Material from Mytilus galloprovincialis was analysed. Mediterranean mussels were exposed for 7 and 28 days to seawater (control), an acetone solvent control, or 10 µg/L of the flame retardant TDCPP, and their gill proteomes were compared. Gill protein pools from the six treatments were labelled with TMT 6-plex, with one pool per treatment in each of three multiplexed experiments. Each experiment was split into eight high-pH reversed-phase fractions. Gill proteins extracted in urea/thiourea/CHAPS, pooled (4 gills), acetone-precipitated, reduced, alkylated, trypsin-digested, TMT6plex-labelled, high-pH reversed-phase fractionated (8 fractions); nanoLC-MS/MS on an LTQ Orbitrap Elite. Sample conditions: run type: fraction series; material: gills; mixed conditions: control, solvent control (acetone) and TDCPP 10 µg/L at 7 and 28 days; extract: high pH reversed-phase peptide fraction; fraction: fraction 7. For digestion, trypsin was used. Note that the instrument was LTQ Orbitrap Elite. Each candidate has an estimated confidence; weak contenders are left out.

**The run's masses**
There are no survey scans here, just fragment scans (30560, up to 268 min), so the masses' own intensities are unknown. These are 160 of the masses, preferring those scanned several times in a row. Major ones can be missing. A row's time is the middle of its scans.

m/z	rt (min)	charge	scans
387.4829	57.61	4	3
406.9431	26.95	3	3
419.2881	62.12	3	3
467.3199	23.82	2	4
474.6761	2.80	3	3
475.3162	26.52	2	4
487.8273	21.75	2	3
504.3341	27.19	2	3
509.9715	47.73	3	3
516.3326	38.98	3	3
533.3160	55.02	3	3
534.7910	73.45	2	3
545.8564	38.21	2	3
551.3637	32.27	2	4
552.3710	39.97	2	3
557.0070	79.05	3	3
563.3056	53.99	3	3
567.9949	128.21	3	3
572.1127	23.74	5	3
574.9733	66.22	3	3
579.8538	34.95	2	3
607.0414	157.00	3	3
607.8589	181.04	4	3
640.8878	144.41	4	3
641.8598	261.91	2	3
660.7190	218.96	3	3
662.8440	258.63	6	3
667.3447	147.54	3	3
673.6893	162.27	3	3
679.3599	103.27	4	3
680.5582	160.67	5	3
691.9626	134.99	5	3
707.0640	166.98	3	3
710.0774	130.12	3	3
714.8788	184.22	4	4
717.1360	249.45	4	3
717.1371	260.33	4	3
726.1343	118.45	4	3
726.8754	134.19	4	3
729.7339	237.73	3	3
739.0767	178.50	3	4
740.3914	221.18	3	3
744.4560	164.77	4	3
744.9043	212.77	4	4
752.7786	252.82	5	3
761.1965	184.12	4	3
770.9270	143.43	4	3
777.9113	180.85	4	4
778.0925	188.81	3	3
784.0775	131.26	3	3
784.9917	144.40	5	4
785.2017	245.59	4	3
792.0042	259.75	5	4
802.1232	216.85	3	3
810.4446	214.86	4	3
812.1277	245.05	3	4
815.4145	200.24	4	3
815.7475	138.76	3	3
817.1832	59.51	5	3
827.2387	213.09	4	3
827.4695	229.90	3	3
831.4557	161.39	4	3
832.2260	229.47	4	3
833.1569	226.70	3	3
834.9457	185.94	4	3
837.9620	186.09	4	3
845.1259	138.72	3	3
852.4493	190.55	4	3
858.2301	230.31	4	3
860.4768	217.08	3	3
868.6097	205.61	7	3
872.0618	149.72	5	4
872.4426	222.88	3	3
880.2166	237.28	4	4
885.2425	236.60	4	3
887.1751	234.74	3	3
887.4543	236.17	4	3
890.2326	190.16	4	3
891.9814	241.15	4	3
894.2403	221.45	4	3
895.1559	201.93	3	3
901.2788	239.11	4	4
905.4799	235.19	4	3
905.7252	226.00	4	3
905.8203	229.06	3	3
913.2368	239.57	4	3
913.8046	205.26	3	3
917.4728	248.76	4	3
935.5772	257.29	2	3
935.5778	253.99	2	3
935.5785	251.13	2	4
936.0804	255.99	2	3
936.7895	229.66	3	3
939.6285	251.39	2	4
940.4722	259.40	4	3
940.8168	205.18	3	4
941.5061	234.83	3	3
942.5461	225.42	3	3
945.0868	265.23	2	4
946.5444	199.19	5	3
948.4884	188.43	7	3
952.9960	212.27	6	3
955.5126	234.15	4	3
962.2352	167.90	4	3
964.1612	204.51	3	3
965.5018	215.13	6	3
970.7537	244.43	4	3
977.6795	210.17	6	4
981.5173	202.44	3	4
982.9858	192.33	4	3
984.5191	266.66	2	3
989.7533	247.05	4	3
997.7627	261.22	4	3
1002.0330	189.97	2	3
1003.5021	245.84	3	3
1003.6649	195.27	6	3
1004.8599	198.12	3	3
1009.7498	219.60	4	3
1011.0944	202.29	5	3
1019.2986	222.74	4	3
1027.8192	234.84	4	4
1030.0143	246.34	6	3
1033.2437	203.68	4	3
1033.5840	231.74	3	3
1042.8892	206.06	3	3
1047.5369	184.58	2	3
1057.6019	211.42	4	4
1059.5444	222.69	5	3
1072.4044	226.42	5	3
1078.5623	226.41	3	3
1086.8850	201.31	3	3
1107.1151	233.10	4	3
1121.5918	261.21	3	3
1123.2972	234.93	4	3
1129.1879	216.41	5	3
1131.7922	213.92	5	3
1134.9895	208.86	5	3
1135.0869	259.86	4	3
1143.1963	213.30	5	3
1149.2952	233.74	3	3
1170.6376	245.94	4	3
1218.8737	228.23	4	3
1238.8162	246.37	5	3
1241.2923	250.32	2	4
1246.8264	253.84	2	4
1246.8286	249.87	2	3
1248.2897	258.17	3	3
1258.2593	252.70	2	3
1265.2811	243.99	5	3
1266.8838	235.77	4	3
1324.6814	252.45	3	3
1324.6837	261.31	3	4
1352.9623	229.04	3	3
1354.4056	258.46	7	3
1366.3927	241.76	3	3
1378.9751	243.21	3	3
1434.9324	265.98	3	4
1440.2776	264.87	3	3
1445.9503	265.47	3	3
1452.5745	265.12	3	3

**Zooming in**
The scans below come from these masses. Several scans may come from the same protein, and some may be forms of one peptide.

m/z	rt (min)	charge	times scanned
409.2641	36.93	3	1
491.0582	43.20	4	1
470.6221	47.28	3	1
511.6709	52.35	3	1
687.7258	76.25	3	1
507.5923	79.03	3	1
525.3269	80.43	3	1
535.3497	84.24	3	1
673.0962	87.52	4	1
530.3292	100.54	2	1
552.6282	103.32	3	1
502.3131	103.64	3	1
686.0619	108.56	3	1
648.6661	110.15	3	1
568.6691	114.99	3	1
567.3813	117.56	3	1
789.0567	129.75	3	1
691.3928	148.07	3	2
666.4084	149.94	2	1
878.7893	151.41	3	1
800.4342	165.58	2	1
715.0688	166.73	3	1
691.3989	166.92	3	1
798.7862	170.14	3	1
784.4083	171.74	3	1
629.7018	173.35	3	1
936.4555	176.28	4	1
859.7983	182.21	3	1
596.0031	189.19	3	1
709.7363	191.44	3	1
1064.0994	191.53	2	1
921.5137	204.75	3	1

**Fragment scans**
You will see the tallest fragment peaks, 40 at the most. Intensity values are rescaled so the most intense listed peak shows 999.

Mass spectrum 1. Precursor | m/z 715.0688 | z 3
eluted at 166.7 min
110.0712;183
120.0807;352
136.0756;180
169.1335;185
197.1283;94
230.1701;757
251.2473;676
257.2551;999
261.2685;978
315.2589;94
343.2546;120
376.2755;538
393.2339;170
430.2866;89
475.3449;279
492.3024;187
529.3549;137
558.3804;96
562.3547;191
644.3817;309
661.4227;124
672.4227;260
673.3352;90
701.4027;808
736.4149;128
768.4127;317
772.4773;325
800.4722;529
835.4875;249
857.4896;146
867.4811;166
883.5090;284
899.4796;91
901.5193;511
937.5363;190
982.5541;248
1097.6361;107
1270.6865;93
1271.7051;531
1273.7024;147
Candidate: [TMT6plex]-ISVDGVTPVFYNM[Oxidation]VK[TMT6plex]
Confidence in the match: 0.99
Matched peaks:
imm(F): 120.0807
imm(Y): 136.0756
intact tag: 230.1701
a1: 315.2589
b1: 343.2546
y1: 376.2755
b2: 430.2866
y2: 475.3449
b3: 529.3549
y3-CH4SO: 558.3804
b4: 644.3817
y4-CH4SO: 672.4227
b5: 701.4027
a6: 772.4773
b6: 800.4722
y5-CH4SO: 835.4875
b7-H2O: 883.5090
y5: 899.4796
b7: 901.5193
y6-CH4SO: 982.5541
b9: 1097.6361

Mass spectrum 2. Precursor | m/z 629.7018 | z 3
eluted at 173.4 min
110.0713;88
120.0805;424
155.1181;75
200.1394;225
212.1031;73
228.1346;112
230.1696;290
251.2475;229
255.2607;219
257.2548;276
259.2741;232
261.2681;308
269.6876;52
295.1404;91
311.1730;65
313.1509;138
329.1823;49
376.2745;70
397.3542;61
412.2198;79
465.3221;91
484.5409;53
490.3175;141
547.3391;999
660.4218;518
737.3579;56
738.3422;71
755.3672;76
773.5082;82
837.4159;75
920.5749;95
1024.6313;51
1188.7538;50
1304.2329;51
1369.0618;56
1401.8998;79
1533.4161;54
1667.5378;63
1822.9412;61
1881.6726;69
Candidate: NLTNPNTVIFLIGNK[TMT6plex]
Confidence in the match: 0.99
Matched peaks:
imm(F): 120.0805
a2: 200.1394
int NP: 212.1031
b2: 228.1346
intact tag: 230.1696
int TNP-H2O: 295.1404
b3-H2O: 311.1730
int TNP: 313.1509
b3: 329.1823
y1: 376.2745
int PNTV: 412.2198
y2: 490.3175
y3: 547.3391
y4: 660.4218
b7-H2O: 737.3579
b7-NH3: 738.3422
b7: 755.3672
y5: 773.5082
b8-NH3: 837.4159
y6: 920.5749

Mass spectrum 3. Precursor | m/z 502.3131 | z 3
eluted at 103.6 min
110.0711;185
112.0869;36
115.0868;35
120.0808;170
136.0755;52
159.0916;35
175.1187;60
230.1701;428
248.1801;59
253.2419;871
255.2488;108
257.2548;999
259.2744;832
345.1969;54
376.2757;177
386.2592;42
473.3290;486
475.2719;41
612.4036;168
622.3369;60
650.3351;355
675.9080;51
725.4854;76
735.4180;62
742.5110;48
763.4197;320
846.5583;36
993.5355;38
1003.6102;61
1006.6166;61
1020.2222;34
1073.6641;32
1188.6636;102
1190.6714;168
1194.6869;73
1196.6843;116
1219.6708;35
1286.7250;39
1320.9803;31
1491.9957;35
Candidate: [TMT6plex]-DGTFLIRPK[TMT6plex]
Confidence in the match: 0.99
Matched peaks:
imm(R-NH3): 112.0869
imm(F): 120.0808
intact tag: 230.1701
b1: 345.1969
y1: 376.2757
y2: 473.3290
a3: 475.2719
y3-NH3: 612.4036
a4: 622.3369
b4: 650.3351
y4-NH3: 725.4854
y4: 742.5110
b5: 763.4197

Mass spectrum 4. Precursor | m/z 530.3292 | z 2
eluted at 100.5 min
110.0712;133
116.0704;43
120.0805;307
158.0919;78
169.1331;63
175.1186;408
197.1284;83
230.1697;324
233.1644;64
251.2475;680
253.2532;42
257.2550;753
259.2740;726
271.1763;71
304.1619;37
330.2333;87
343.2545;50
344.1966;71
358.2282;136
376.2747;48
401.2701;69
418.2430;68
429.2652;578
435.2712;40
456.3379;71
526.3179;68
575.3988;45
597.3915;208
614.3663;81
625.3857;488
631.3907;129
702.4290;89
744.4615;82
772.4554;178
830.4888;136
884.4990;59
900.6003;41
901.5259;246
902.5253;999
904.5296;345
Candidate: [TMT6plex]-GAAPVFLR
Confidence in the match: 0.99
Matched peaks:
imm(F): 120.0805
y1-NH3: 158.0919
y1: 175.1186
intact tag: 230.1697
y2-NH3: 271.1763
a2: 330.2333
int PVF: 344.1966
b2: 358.2282
a3: 401.2701
y3-NH3: 418.2430
b3: 429.2652
y3: 435.2712
b4: 526.3179
a5: 597.3915
y5-NH3: 614.3663
b5: 625.3857
y5: 631.3907
y6: 702.4290
a6: 744.4615
b6: 772.4554

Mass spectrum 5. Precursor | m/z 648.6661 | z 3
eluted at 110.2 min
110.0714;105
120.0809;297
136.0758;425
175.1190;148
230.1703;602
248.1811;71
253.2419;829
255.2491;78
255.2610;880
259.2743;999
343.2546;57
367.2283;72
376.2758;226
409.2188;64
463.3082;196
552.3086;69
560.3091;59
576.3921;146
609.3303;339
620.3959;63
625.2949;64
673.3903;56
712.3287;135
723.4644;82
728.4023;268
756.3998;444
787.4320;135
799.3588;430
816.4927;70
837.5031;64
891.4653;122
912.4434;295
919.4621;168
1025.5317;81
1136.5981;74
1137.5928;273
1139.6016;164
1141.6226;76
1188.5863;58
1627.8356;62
Candidate: [TMT6plex]-HGQGFYLLSSSEYAR
Confidence in the match: 0.99
Matched peaks:
imm(H): 110.0714
imm(F): 120.0809
imm(Y): 136.0758
y1: 175.1190
intact tag: 230.1703
b1: 367.2283
y3: 409.2188
b3: 552.3086
b4: 609.3303
y5: 625.2949
y6: 712.3287
a5: 728.4023
b5: 756.3998
y7: 799.3588
a6: 891.4653
y8: 912.4434
b6: 919.4621
y9: 1025.5317
y10: 1188.5863
Likely co-fragmented peptide: [TMT6plex]-K[TMT6plex]NDYQNFLSK[TMT6plex] (3+, m/z 648.71): y1 376.2758, y2 463.3082, y3 576.3921, y4 723.4644, b3 816.4927, y5 837.5031

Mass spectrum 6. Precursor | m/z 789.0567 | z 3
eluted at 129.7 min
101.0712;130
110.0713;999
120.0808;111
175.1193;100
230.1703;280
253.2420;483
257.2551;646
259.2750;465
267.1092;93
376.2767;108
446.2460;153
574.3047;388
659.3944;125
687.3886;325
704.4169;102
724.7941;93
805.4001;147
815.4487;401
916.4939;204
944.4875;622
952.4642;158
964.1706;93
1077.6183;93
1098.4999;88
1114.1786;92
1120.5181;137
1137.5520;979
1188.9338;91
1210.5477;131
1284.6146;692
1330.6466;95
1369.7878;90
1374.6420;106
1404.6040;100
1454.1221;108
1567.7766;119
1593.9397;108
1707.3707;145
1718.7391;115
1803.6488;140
Candidate: [TMT6plex]-SEQLQEHFGQFGNIVSC[Carbamidomethyl]R
Confidence in the match: 0.99
Matched peaks:
imm(Q): 101.0712
imm(H): 110.0713
imm(F): 120.0808
y1: 175.1193
intact tag: 230.1703
int EH: 267.1092
b2: 446.2460
b3: 574.3047
a4: 659.3944
b4: 687.3886
y7: 805.4001
b5: 815.4487
a6: 916.4939
b6: 944.4875
y8: 952.4642
y10-NH3: 1120.5181
y10: 1137.5520
y11: 1284.6146

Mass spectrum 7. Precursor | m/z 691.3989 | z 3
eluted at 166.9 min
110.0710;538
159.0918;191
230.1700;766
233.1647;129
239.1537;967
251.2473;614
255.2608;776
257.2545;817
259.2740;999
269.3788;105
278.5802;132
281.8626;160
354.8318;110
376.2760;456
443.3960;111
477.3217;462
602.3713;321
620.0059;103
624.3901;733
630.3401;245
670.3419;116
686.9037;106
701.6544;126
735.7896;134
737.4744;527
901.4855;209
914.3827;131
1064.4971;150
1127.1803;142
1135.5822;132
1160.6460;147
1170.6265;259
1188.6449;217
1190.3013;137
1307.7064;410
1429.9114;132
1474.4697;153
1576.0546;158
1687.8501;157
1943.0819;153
Candidate: [TMT6plex]-REDITGISSFIFTK[TMT6plex]
Confidence in the match: 0.99
Matched peaks:
intact tag: 230.1700
y1: 376.2760
y2: 477.3217
y3: 624.3901
b3: 630.3401
y4: 737.4744
b6: 901.4855
a9: 1160.6460
b9-H2O: 1170.6265
b9: 1188.6449

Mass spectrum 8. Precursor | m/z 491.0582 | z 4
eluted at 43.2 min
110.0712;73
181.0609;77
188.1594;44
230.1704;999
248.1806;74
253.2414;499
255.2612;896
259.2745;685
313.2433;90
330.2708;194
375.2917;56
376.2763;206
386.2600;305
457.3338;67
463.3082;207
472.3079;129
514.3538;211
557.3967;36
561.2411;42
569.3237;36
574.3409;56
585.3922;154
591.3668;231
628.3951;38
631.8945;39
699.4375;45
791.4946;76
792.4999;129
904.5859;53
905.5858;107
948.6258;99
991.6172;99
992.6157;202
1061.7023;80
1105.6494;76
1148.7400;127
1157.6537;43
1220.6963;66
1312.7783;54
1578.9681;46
Candidate: AGVK[TMT6plex]NNSLK[TMT6plex]QSK[TMT6plex]
Confidence in the match: 0.99
Matched peaks:
intact tag: 230.1704
y1: 376.2763
y2: 463.3082
a4: 557.3967
y3-NH3: 574.3409
b4: 585.3922
y3: 591.3668
y7(2+): 631.8945
b5: 699.4375
y4: 948.6258
y5: 1061.7023
y6: 1148.7400

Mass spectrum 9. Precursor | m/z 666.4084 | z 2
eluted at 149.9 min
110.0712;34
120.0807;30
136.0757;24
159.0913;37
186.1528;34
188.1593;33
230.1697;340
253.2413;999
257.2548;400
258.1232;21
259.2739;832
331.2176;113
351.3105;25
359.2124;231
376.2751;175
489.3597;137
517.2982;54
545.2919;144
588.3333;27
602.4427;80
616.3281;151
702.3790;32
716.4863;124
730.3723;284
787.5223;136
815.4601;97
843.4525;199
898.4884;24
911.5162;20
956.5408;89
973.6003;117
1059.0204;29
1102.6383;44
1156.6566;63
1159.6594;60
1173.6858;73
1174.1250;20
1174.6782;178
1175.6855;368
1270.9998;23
Candidate: [TMT6plex]-EWANLLK[TMT6plex]
Confidence in the match: 0.99
Matched peaks:
imm(W): 159.0913
intact tag: 230.1697
a1: 331.2176
b1: 359.2124
y1: 376.2751
y2: 489.3597
a2: 517.2982
b2: 545.2919
a3: 588.3333
y3: 602.4427
b3: 616.3281
a4: 702.3790
y4: 716.4863
b4: 730.3723
y5: 787.5223
a5: 815.4601
b5: 843.4525
b6: 956.5408
y6: 973.6003

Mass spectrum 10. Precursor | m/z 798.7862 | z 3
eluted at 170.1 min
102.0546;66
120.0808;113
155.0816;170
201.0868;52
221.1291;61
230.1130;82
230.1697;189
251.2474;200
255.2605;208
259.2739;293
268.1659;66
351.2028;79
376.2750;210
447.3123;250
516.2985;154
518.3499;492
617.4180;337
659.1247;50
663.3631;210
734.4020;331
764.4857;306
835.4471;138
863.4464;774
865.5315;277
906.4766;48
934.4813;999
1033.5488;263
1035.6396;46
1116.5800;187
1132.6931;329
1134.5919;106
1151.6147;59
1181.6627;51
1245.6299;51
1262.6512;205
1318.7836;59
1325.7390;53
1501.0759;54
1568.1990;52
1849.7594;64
Candidate: [TMT6plex]-GQTFAEAVTQPGITFVAAK[TMT6plex]
Confidence in the match: 0.99
Matched peaks:
imm(E): 102.0546
imm(F): 120.0808
int PG: 155.0816
int AE: 201.0868
int QT: 230.1130
intact tag: 230.1697
int PGI: 268.1659
y1: 376.2750
y2: 447.3123
b3: 516.2985
y3: 518.3499
y4: 617.4180
b4: 663.3631
b5: 734.4020
y5: 764.4857
a6: 835.4471
b6: 863.4464
y6: 865.5315
b7: 934.4813
b8: 1033.5488
y8: 1035.6396
b9-H2O: 1116.5800
y9: 1132.6931
b9: 1134.5919
b10-NH3: 1245.6299
b10: 1262.6512

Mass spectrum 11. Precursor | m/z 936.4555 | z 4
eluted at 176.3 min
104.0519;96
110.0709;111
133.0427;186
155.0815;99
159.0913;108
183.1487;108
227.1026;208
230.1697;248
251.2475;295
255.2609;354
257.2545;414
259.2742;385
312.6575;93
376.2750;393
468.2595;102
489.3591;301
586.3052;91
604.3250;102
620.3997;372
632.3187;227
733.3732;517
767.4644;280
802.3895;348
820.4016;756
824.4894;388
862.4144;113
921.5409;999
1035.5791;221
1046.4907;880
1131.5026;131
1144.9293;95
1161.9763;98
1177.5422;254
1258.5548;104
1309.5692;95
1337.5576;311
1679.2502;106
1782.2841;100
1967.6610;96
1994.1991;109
Candidate: [TMT6plex]-DTWTSPEMC[Carbamidomethyl]PIWAEHQHC[Carbamidomethyl]VINPGFMLK[TMT6plex]
Confidence in the match: 0.99
Matched peaks:
imm(M): 104.0519
imm(H): 110.0709
imm(C(cam)): 133.0427
int PG: 155.0815
imm(W): 159.0913
int PE: 227.1026
intact tag: 230.1697
y1: 376.2750
int PIWA: 468.2595
y2: 489.3591
a3: 604.3250
y3: 620.3997
b3: 632.3187
b4: 733.3732
y4: 767.4644
b5-H2O: 802.3895
b5: 820.4016
y5: 824.4894
y6: 921.5409
y7: 1035.5791
b7: 1046.4907
b8: 1177.5422
a9: 1309.5692
b9: 1337.5576

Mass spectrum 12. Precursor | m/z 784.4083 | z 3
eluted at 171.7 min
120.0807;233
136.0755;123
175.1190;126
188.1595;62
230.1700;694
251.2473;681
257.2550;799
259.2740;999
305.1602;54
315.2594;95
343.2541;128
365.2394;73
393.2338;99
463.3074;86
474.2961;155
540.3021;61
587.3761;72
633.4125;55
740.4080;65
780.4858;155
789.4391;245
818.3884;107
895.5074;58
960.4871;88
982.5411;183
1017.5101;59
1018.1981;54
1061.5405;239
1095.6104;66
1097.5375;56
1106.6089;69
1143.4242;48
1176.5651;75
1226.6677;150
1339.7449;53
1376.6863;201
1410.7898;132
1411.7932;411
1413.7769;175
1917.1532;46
Candidate: [TMT6plex]-YFYDK[TMT6plex]DTGYFATVFR
Confidence in the match: 0.99
Matched peaks:
imm(F): 120.0807
imm(Y): 136.0755
y1: 175.1190
intact tag: 230.1700
y2-NH3: 305.1602
a1: 365.2394
b1: 393.2338
b2: 540.3021
y6: 740.4080
b4: 818.3884
y8: 960.4871
y9: 1061.5405
y10: 1176.5651

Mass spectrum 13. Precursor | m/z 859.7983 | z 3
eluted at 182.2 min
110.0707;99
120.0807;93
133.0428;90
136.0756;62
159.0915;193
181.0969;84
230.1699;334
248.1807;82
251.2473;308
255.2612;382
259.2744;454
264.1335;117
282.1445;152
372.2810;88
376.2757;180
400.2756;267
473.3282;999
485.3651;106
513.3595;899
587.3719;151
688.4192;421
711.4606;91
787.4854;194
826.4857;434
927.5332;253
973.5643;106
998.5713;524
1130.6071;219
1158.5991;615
Candidate: [TMT6plex]-GLIPTDTAC[Carbamidomethyl]PTTFWVTNPK[TMT6plex]
Confidence in the match: 0.99
Matched peaks:
imm(F): 120.0807
imm(C(cam)): 133.0428
imm(W): 159.0915
intact tag: 230.1699
a2: 372.2810
y1: 376.2757
b2: 400.2756
y2: 473.3282
a3: 485.3651
b3: 513.3595
y3: 587.3719
y4: 688.4192
b5: 711.4606
y5: 787.4854
b6: 826.4857
b7: 927.5332
y6: 973.5643
b8: 998.5713
a9: 1130.6071
b9: 1158.5991

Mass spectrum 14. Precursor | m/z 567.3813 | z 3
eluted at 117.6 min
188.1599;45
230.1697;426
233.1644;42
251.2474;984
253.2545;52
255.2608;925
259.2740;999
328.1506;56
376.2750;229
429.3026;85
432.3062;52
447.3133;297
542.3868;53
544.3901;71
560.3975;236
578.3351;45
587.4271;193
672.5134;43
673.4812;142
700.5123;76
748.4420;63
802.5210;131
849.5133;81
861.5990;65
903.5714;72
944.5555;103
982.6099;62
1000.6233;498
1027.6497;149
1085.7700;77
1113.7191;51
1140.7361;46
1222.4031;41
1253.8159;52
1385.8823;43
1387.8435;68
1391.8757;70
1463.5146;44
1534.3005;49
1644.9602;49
Candidate: [TMT6plex]-K[TMT6plex]IPTEILAK[TMT6plex]
Confidence in the match: 0.99
Matched peaks:
intact tag: 230.1697
int PTE: 328.1506
y1: 376.2750
y2-H2O: 429.3026
y2: 447.3133
y3-H2O: 542.3868
y3: 560.3975
b1: 587.4271
a2: 672.5134
y4: 673.4812
b2: 700.5123
y5: 802.5210
y6: 903.5714
y7-H2O: 982.6099
y7: 1000.6233
b5: 1027.6497
y8: 1113.7191
b6: 1140.7361
b7: 1253.8159

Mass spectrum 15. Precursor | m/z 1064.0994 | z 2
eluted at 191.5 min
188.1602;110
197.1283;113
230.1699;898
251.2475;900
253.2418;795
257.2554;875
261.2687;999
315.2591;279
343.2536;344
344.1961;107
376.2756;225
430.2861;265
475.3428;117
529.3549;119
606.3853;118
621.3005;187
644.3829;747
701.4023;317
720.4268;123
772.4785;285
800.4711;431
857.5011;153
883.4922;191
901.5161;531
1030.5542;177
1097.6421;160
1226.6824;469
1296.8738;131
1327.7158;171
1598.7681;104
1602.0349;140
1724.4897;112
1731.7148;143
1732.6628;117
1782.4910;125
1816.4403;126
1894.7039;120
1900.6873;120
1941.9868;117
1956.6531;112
Compared with scan 1, the neutral mass is about 16.00 Da lighter. Recurring here: that scan's b3, b4, b5, b6, b7, b9, y1 and y2. Moved by the same mass: scan 1's y5 to 883.4922.
Candidate: [TMT6plex]-ISVDGVTPVFYNMVK[TMT6plex]
Confidence in the match: 0.99
Matched peaks:
int PV: 197.1283
intact tag: 230.1699
a1: 315.2591
b1: 343.2536
int PVF: 344.1961
y1: 376.2756
b2: 430.2861
y2: 475.3428
b3: 529.3549
y3: 606.3853
int PVFYN: 621.3005
b4: 644.3829
b5: 701.4023
y4: 720.4268
a6: 772.4785
b6: 800.4711
y5: 883.4922
b7: 901.5161
y6: 1030.5542
b9: 1097.6421
y8: 1226.6824
y9: 1327.7158

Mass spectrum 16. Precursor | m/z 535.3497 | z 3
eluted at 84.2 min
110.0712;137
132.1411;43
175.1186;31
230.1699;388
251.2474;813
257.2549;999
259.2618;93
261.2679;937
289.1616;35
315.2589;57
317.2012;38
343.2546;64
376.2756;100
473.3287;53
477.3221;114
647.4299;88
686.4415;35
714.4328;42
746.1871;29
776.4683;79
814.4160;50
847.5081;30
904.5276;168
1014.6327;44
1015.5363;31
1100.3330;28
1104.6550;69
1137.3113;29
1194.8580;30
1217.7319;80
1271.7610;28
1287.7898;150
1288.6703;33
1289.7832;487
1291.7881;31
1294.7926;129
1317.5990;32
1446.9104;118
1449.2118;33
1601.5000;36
Candidate: [TMT6plex]-LK[TMT6plex]GAEGITK[TMT6plex]
Confidence in the match: 0.90
Matched peaks:
intact tag: 230.1699
a1: 315.2589
b1: 343.2546
y1: 376.2756
y2: 477.3221
y4: 647.4299
y5: 776.4683
y6: 847.5081
y7: 904.5276
b6: 1014.6327

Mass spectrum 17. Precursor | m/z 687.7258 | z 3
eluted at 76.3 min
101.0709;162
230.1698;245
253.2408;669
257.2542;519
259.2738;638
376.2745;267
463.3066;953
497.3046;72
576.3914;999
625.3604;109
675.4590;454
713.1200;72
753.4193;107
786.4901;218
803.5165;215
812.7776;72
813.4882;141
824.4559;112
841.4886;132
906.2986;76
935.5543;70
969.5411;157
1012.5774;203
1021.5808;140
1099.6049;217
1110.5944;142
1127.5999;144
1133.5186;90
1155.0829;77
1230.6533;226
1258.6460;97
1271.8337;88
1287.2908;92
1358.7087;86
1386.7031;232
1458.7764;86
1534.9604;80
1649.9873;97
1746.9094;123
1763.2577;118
Candidate: [TMT6plex]-RQQQAQASMQVLSK[TMT6plex]
Confidence in the match: 0.99
Matched peaks:
imm(Q): 101.0709
intact tag: 230.1698
y1: 376.2745
y2: 463.3066
b2-NH3: 497.3046
y3: 576.3914
b3-NH3: 625.3604
y4: 675.4590
b4-NH3: 753.4193
y5-NH3: 786.4901
y5: 803.5165
a5: 813.4882
b5-NH3: 824.4559
b5: 841.4886
b6: 969.5411
y7: 1021.5808
b8-NH3: 1110.5944
b8: 1127.5999
a9: 1230.6533
b9: 1258.6460
a10: 1358.7087
b10: 1386.7031

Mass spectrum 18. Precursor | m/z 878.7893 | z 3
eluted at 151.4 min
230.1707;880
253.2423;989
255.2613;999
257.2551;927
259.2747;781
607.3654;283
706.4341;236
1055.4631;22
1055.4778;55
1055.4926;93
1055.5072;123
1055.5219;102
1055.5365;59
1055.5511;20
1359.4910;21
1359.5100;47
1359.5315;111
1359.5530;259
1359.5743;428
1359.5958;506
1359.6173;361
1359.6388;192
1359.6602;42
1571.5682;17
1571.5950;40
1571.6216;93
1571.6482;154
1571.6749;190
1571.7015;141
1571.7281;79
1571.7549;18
Candidate: unknown

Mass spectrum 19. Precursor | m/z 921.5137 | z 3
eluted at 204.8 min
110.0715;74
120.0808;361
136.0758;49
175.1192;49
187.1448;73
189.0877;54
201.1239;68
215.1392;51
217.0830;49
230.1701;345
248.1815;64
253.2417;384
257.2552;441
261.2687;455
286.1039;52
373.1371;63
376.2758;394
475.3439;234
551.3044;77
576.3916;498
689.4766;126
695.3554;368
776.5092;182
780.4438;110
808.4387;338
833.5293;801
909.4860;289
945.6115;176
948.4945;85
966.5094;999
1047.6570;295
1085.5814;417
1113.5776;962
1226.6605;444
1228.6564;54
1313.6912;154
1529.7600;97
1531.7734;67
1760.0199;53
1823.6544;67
Candidate: [TMT6plex]-YGTGSLTGFLSTDSVTIGSITVK[TMT6plex]
Confidence in the match: 0.99
Matched peaks:
imm(F): 120.0808
imm(Y): 136.0758
int LT-CO: 187.1448
int ST: 189.0877
int SL: 201.1239
int LT: 215.1392
int TD: 217.0830
intact tag: 230.1701
y1: 376.2758
y2: 475.3439
b3: 551.3044
y3: 576.3916
y4: 689.4766
b5: 695.3554
y5: 776.5092
a6: 780.4438
b6: 808.4387
y6: 833.5293
b7: 909.4860
b8-H2O: 948.4945
b8: 966.5094
y8: 1047.6570
a9: 1085.5814
b9: 1113.5776
b10: 1226.6605
b11: 1313.6912
b13: 1529.7600

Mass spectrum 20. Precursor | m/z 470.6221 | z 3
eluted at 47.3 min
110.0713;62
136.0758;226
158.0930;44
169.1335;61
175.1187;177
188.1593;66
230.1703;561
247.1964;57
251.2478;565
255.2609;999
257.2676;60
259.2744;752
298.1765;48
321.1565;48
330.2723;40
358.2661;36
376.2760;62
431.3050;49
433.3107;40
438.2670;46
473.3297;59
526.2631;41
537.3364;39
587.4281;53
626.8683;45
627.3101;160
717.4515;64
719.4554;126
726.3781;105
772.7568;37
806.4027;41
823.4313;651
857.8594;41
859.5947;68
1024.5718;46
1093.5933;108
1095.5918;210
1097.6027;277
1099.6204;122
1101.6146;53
Candidate: [TMT6plex]-K[TMT6plex]PVTSTYR
Confidence in the match: 0.99
Matched peaks:
imm(Y): 136.0758
y1-NH3: 158.0930
y1: 175.1187
intact tag: 230.1703
int PVT: 298.1765
y2-NH3: 321.1565
y4: 526.2631
b1: 587.4281
y5: 627.3101
y6: 726.3781
y7-NH3: 806.4027
y7: 823.4313

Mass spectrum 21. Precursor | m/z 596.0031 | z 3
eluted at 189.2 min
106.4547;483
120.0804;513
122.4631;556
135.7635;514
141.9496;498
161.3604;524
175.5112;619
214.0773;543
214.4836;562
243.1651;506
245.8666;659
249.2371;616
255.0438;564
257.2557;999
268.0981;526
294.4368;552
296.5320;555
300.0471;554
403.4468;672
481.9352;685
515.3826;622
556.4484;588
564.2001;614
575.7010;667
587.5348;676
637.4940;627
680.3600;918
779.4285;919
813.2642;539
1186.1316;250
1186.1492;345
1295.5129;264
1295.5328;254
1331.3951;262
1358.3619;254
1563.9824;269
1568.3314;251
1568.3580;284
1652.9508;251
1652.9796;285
Candidate: not identified

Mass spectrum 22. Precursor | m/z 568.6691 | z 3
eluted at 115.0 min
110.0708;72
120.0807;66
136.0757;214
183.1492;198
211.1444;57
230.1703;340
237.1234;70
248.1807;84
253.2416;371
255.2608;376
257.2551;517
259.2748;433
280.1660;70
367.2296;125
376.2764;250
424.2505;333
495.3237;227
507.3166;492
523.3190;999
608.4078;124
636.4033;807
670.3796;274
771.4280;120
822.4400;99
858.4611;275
Candidate: [TMT6plex]-HGVIPLSTYMK[TMT6plex]
Confidence in the match: 0.99
Matched peaks:
imm(H): 110.0708
imm(Y): 136.0757
int IP-CO: 183.1492
int IP: 211.1444
intact tag: 230.1703
b1: 367.2296
y1: 376.2764
b2: 424.2505
a3: 495.3237
y2: 507.3166
b3: 523.3190
a4: 608.4078
b4: 636.4033
y3: 670.3796
y4: 771.4280
y5: 858.4611

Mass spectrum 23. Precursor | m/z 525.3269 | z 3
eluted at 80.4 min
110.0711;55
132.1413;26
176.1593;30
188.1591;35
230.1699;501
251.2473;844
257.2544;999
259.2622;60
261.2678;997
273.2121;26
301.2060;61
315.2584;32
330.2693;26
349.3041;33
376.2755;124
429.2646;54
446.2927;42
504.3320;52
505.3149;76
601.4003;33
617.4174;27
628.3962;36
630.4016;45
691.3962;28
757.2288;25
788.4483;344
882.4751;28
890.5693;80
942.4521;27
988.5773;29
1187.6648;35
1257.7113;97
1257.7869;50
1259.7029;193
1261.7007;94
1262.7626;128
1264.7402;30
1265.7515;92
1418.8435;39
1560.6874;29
Candidate: [TMT6plex]-AQK[TMT6plex]PWEK[TMT6plex]
Confidence in the match: 0.90
Matched peaks:
intact tag: 230.1699
a1: 273.2121
b1: 301.2060
y1: 376.2755
b2: 429.2646
y2: 505.3149
y3: 691.3962
y4: 788.4483

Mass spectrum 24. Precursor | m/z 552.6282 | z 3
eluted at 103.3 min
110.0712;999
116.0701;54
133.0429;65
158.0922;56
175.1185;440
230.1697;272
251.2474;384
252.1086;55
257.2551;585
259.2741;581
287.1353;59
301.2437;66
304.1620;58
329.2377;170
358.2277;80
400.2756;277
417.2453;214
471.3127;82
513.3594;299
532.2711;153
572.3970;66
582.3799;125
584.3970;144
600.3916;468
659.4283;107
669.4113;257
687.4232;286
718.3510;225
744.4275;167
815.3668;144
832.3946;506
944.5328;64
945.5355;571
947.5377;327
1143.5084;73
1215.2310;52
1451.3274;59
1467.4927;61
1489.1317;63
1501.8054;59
Candidate: [TMT6plex]-VALSSHNWDIER
Confidence in the match: 0.99
Matched peaks:
imm(H): 110.0712
y1-NH3: 158.0922
y1: 175.1185
intact tag: 230.1697
int HN: 252.1086
y2-NH3: 287.1353
a1: 301.2437
y2: 304.1620
b1: 329.2377
b2: 400.2756
y3: 417.2453
b3: 513.3594
y4: 532.2711
a4: 572.3970
b4-H2O: 582.3799
b4: 600.3916
a5: 659.4283
b5-H2O: 669.4113
b5: 687.4232
y5: 718.3510
y6-NH3: 815.3668
y6: 832.3946
y9: 1143.5084

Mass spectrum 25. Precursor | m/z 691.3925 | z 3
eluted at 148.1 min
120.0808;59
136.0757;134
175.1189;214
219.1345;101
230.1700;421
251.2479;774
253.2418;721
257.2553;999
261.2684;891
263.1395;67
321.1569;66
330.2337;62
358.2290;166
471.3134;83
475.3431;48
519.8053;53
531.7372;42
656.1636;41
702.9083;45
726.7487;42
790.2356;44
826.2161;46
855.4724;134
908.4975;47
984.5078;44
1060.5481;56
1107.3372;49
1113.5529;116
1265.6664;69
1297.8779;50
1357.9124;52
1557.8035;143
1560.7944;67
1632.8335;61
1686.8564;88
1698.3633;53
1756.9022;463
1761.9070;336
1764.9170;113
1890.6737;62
Candidate: [TMT6plex]-QLMK[TMT6plex]EEGFLSLYR
Confidence in the match: 0.99
Matched peaks:
imm(F): 120.0808
imm(Y): 136.0757
y1: 175.1189
intact tag: 230.1700
y2-NH3: 321.1569
a1: 330.2337
b1: 358.2290
b2: 471.3134
y7: 855.4724
y8: 984.5078
y9: 1113.5529

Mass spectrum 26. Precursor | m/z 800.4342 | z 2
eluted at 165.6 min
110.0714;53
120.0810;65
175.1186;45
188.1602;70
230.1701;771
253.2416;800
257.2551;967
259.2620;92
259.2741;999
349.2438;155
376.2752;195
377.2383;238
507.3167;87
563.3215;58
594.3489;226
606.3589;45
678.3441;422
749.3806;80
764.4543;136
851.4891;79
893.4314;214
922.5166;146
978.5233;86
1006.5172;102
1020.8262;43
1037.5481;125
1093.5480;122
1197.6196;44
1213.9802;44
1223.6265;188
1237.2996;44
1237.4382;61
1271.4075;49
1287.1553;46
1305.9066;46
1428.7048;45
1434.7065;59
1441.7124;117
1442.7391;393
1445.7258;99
Candidate: [TMT6plex]-FWDASGLSMK[TMT6plex]
Confidence in the match: 0.99
Matched peaks:
imm(F): 120.0810
intact tag: 230.1701
a1: 349.2438
y1: 376.2752
b1: 377.2383
y2: 507.3167
b2: 563.3215
y3: 594.3489
b3: 678.3441
b4: 749.3806
y5: 764.4543
y6: 851.4891
b6: 893.4314
y7: 922.5166
a7: 978.5233
b7: 1006.5172
y8: 1037.5481
b8: 1093.5480
y9: 1223.6265

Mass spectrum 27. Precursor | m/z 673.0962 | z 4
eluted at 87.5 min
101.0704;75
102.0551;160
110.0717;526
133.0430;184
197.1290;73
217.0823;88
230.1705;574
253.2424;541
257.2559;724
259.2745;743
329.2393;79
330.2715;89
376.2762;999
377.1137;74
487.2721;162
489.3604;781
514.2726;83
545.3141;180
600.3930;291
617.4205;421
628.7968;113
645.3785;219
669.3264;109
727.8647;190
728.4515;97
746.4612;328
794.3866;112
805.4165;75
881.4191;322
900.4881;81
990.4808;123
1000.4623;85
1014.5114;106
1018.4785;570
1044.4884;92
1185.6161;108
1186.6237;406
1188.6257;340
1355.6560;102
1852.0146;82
Candidate: [TMT6plex]-AADYSGSHHTVVIC[Carbamidomethyl]SEEQLK[TMT6plex]
Confidence in the match: 0.99
Matched peaks:
imm(Q): 101.0704
imm(E): 102.0551
imm(H): 110.0717
imm(C(cam)): 133.0430
int SE: 217.0823
intact tag: 230.1705
y1: 376.2762
int C[Carbamidomethyl]SE: 377.1137
b3: 487.2721
y2: 489.3604
y3-NH3: 600.3930
y3: 617.4205
b10(2+): 628.7968
b11-H2O(2+): 669.3264
b12(2+): 727.8647
y4-H2O: 728.4515
y4: 746.4612
b6: 794.3866
b7: 881.4191
a8: 990.4808
b8-H2O: 1000.4623
b8: 1018.4785
b11: 1355.6560

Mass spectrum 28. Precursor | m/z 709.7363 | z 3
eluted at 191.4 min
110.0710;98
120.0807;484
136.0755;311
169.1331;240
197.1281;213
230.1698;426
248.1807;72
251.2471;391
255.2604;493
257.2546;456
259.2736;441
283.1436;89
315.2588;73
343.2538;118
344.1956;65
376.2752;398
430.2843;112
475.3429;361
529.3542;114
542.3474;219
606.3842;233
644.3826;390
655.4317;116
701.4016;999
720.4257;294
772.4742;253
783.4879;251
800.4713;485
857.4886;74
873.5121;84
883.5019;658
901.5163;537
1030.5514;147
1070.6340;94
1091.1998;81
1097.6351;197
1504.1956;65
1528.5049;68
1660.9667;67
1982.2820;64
The same neutral mass as scan 15, at another charge and at about the same time. Recurring here: scan 15's b6, b7, b9, y1, y2, y3, y4 and y6.
Candidate: [TMT6plex]-ISVDGVTPVFYNMVK[TMT6plex]
Confidence in the match: 0.99
Matched peaks:
imm(F): 120.0807
imm(Y): 136.0755
int PV-CO: 169.1331
int PV: 197.1281
intact tag: 230.1698
a1: 315.2588
b1: 343.2538
int PVF: 344.1956
y1: 376.2752
b2: 430.2843
y2: 475.3429
b3: 529.3542
y3: 606.3842
b4: 644.3826
b5: 701.4016
y4: 720.4257
a6: 772.4742
b6: 800.4713
b7: 901.5163
y6: 1030.5514
b9: 1097.6351

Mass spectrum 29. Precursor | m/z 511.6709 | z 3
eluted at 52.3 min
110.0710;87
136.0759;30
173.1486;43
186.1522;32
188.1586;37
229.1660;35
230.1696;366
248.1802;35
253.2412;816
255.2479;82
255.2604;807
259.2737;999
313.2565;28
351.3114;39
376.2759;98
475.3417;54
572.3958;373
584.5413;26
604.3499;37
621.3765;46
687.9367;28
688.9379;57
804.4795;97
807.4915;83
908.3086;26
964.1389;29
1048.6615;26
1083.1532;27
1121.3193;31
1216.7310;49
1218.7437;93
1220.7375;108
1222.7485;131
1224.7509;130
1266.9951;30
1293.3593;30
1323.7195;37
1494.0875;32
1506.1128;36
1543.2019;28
Candidate: [TMT6plex]-TTTAK[TMT6plex]PVK[TMT6plex]
Confidence in the match: 0.90
Matched peaks:
intact tag: 230.1696
y1: 376.2759
y2: 475.3417
y3: 572.3958
b4: 604.3499

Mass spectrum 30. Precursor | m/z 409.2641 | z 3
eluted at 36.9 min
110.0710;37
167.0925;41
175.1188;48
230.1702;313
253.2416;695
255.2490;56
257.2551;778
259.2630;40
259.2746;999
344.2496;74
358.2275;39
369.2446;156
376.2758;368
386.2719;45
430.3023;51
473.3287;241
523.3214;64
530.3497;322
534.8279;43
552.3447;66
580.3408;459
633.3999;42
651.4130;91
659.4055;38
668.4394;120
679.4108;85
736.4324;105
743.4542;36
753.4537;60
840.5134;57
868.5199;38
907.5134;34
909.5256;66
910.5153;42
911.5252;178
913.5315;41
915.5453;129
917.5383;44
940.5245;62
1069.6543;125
Candidate: [TMT6plex]-RPGGVGPK[TMT6plex]
Confidence in the match: 0.99
Matched peaks:
intact tag: 230.1702
y1: 376.2758
b1: 386.2719
y2: 473.3287
b3-NH3: 523.3214
y3: 530.3497
b4-NH3: 580.3408
b5-NH3: 679.4108
b6-NH3: 736.4324
y6: 743.4542
b6: 753.4537
y7: 840.5134

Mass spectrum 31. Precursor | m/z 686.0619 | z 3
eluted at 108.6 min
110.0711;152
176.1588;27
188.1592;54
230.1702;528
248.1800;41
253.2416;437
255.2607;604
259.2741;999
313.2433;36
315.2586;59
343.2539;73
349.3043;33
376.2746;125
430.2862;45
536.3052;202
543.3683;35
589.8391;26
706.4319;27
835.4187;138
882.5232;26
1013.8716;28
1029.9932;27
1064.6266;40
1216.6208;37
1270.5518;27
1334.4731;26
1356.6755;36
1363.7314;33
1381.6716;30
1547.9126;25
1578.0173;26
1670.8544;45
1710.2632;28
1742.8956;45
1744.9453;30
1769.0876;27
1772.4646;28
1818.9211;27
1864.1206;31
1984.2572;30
Candidate: [TMT6plex]-ISIYTGK[TMT6plex]PSN[Deamidated]C[Carbamidomethyl]K[TMT6plex]
Confidence in the match: 0.95
Matched peaks:
intact tag: 230.1702
a1: 315.2586
b1: 343.2539
y1: 376.2746
b2: 430.2862
y2: 536.3052
b3: 543.3683
b4: 706.4319
y5: 835.4187

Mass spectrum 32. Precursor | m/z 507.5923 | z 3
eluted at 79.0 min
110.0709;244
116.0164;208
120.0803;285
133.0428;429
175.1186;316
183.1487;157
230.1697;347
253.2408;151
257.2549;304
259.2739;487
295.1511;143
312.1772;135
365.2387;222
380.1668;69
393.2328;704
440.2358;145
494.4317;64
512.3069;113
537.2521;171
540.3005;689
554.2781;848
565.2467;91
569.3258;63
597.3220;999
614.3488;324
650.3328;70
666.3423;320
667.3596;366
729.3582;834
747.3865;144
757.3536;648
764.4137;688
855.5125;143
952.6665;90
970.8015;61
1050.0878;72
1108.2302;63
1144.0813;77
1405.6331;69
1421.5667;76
Candidate: unidentified

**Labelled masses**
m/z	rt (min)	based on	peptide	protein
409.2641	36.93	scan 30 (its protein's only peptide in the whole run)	[TMT6plex]-RPGGVGPK[TMT6plex]	Uncharacterized protein (A0A8B6DZP0) (rests on one peptide)
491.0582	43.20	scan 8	AGVK[TMT6plex]NNSLK[TMT6plex]QSK[TMT6plex]	Histone H1/5 (A0A8B6HL96)
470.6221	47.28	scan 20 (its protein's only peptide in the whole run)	[TMT6plex]-K[TMT6plex]PVTSTYR	C-type lectin domain-containing protein (A0A8B6CUX6) (rests on one peptide)
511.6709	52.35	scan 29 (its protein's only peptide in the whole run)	[TMT6plex]-TTTAK[TMT6plex]PVK[TMT6plex]	Tripartite motif-containing protein 33 (A0A8B6G438) (rests on one peptide)
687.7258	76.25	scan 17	[TMT6plex]-RQQQAQASMQVLSK[TMT6plex]	Eukaryotic translation initiation factor 3 subunit D (A0A8B6EC57)
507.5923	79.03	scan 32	unlabelled	-
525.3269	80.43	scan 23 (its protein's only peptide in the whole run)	[TMT6plex]-AQK[TMT6plex]PWEK[TMT6plex]	Protein kinase C and casein kinase substrate in neurons protein (A0A8B6CA66) (rests on one peptide)
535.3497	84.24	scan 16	[TMT6plex]-LK[TMT6plex]GAEGITK[TMT6plex]	Lethal(2) giant larvae protein (A0A8B6C4P6)
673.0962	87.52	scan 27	[TMT6plex]-AADYSGSHHTVVIC[Carbamidomethyl]SEEQLK[TMT6plex]	Lethal(2) giant larvae protein (A0A8B6C4P6)
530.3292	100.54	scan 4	[TMT6plex]-GAAPVFLR	Solute carrier family 25 (Mitochondrial carnitine/acylcarnitine transporter), member 20/29 (A0A8B6DIR2)
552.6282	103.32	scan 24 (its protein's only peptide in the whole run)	[TMT6plex]-VALSSHNWDIER	E2 ubiquitin-conjugating enzyme (A0A8B6BNK2) (rests on one peptide)
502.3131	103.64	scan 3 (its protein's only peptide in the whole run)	[TMT6plex]-DGTFLIRPK[TMT6plex]	Phosphoinositide-3-kinase, regulatory subunit (A0A8B6DN75) (rests on one peptide)
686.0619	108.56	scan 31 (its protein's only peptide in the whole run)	[TMT6plex]-ISIYTGK[TMT6plex]PSN[Deamidated]C[Carbamidomethyl]K[TMT6plex]	Uncharacterized protein (A0A8B6F008) (rests on one peptide)
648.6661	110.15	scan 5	[TMT6plex]-HGQGFYLLSSSEYAR	Lethal(2) giant larvae protein (A0A8B6C4P6)
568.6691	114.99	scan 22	[TMT6plex]-HGVIPLSTYMK[TMT6plex]	Large ribosomal subunit protein eL21 (A0A8B6DM16)
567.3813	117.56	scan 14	[TMT6plex]-K[TMT6plex]IPTEILAK[TMT6plex]	EF-hand domain-containing protein (A0A8B6G050)
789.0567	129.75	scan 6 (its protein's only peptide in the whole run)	[TMT6plex]-SEQLQEHFGQFGNIVSC[Carbamidomethyl]R	ELAV like protein 2/3/4 (A0A8B6C6U9) (rests on one peptide)
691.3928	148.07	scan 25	[TMT6plex]-QLMK[TMT6plex]EEGFLSLYR	Solute carrier family 25 (Mitochondrial carnitine/acylcarnitine transporter), member 20/29 (A0A8B6DIR2)
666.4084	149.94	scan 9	[TMT6plex]-EWANLLK[TMT6plex]	alpha-L-fucosidase (A0A8B6HR56)
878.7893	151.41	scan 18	unlabelled	-
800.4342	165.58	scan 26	[TMT6plex]-FWDASGLSMK[TMT6plex]	Lethal(2) giant larvae protein (A0A8B6C4P6)
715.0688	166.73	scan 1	[TMT6plex]-ISVDGVTPVFYNM[Oxidation]VK[TMT6plex]	Cathepsin D (A0A8B6D4C8)
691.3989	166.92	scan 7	[TMT6plex]-REDITGISSFIFTK[TMT6plex]	Lethal(2) giant larvae protein (A0A8B6C4P6)
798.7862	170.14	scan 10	[TMT6plex]-GQTFAEAVTQPGITFVAAK[TMT6plex]	Cathepsin D (A0A8B6D4C8)
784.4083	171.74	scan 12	[TMT6plex]-YFYDK[TMT6plex]DTGYFATVFR	G8 domain-containing protein (A0A8B6BGH7)
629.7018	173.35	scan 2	NLTNPNTVIFLIGNK[TMT6plex]	Ras-related protein Rab-14 (A0A8B6CUP7)
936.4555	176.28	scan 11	[TMT6plex]-DTWTSPEMC[Carbamidomethyl]PIWAEHQHC[Carbamidomethyl]VINPGFMLK[TMT6plex]	Metalloendopeptidase (A0A8B6CNH6)
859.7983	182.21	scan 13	[TMT6plex]-GLIPTDTAC[Carbamidomethyl]PTTFWVTNPK[TMT6plex]	G8 domain-containing protein (A0A8B6BGH7)
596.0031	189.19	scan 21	unlabelled	-
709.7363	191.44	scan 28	[TMT6plex]-ISVDGVTPVFYNMVK[TMT6plex]	Cathepsin D (A0A8B6D4C8)
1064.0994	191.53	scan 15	[TMT6plex]-ISVDGVTPVFYNMVK[TMT6plex]	Cathepsin D (A0A8B6D4C8)
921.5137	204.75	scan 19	[TMT6plex]-YGTGSLTGFLSTDSVTIGSITVK[TMT6plex]	Cathepsin D (A0A8B6D4C8)

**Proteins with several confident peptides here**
- Scans 1, 10, 15, 19 and 28: 3 peptides of Cathepsin D (MGAL_10B023626, A0A8B6D4C8). These scans cover residues 132-173 and 185-199 of its 399 residues.
- Scans 4 and 25: 2 peptides of Solute carrier family 25 (Mitochondrial carnitine/acylcarnitine transporter), member 20/29 (MGAL_10B029202, A0A8B6DIR2). These scans cover residues 252-272 of its 302 residues.
- Scans 5, 7, 16, 26 and 27: 5 peptides of Lethal(2) giant larvae protein (MGAL_10B072131, A0A8B6C4P6). These scans cover residues 145-153, 167-176, 476-495 and 567-595 of its 789 residues.
- Scans 12 and 13: 2 peptides of G8 domain-containing protein (MGAL_10B015038, A0A8B6BGH7). These scans cover residues 526-544 and 988-1002 of its 1107 residues.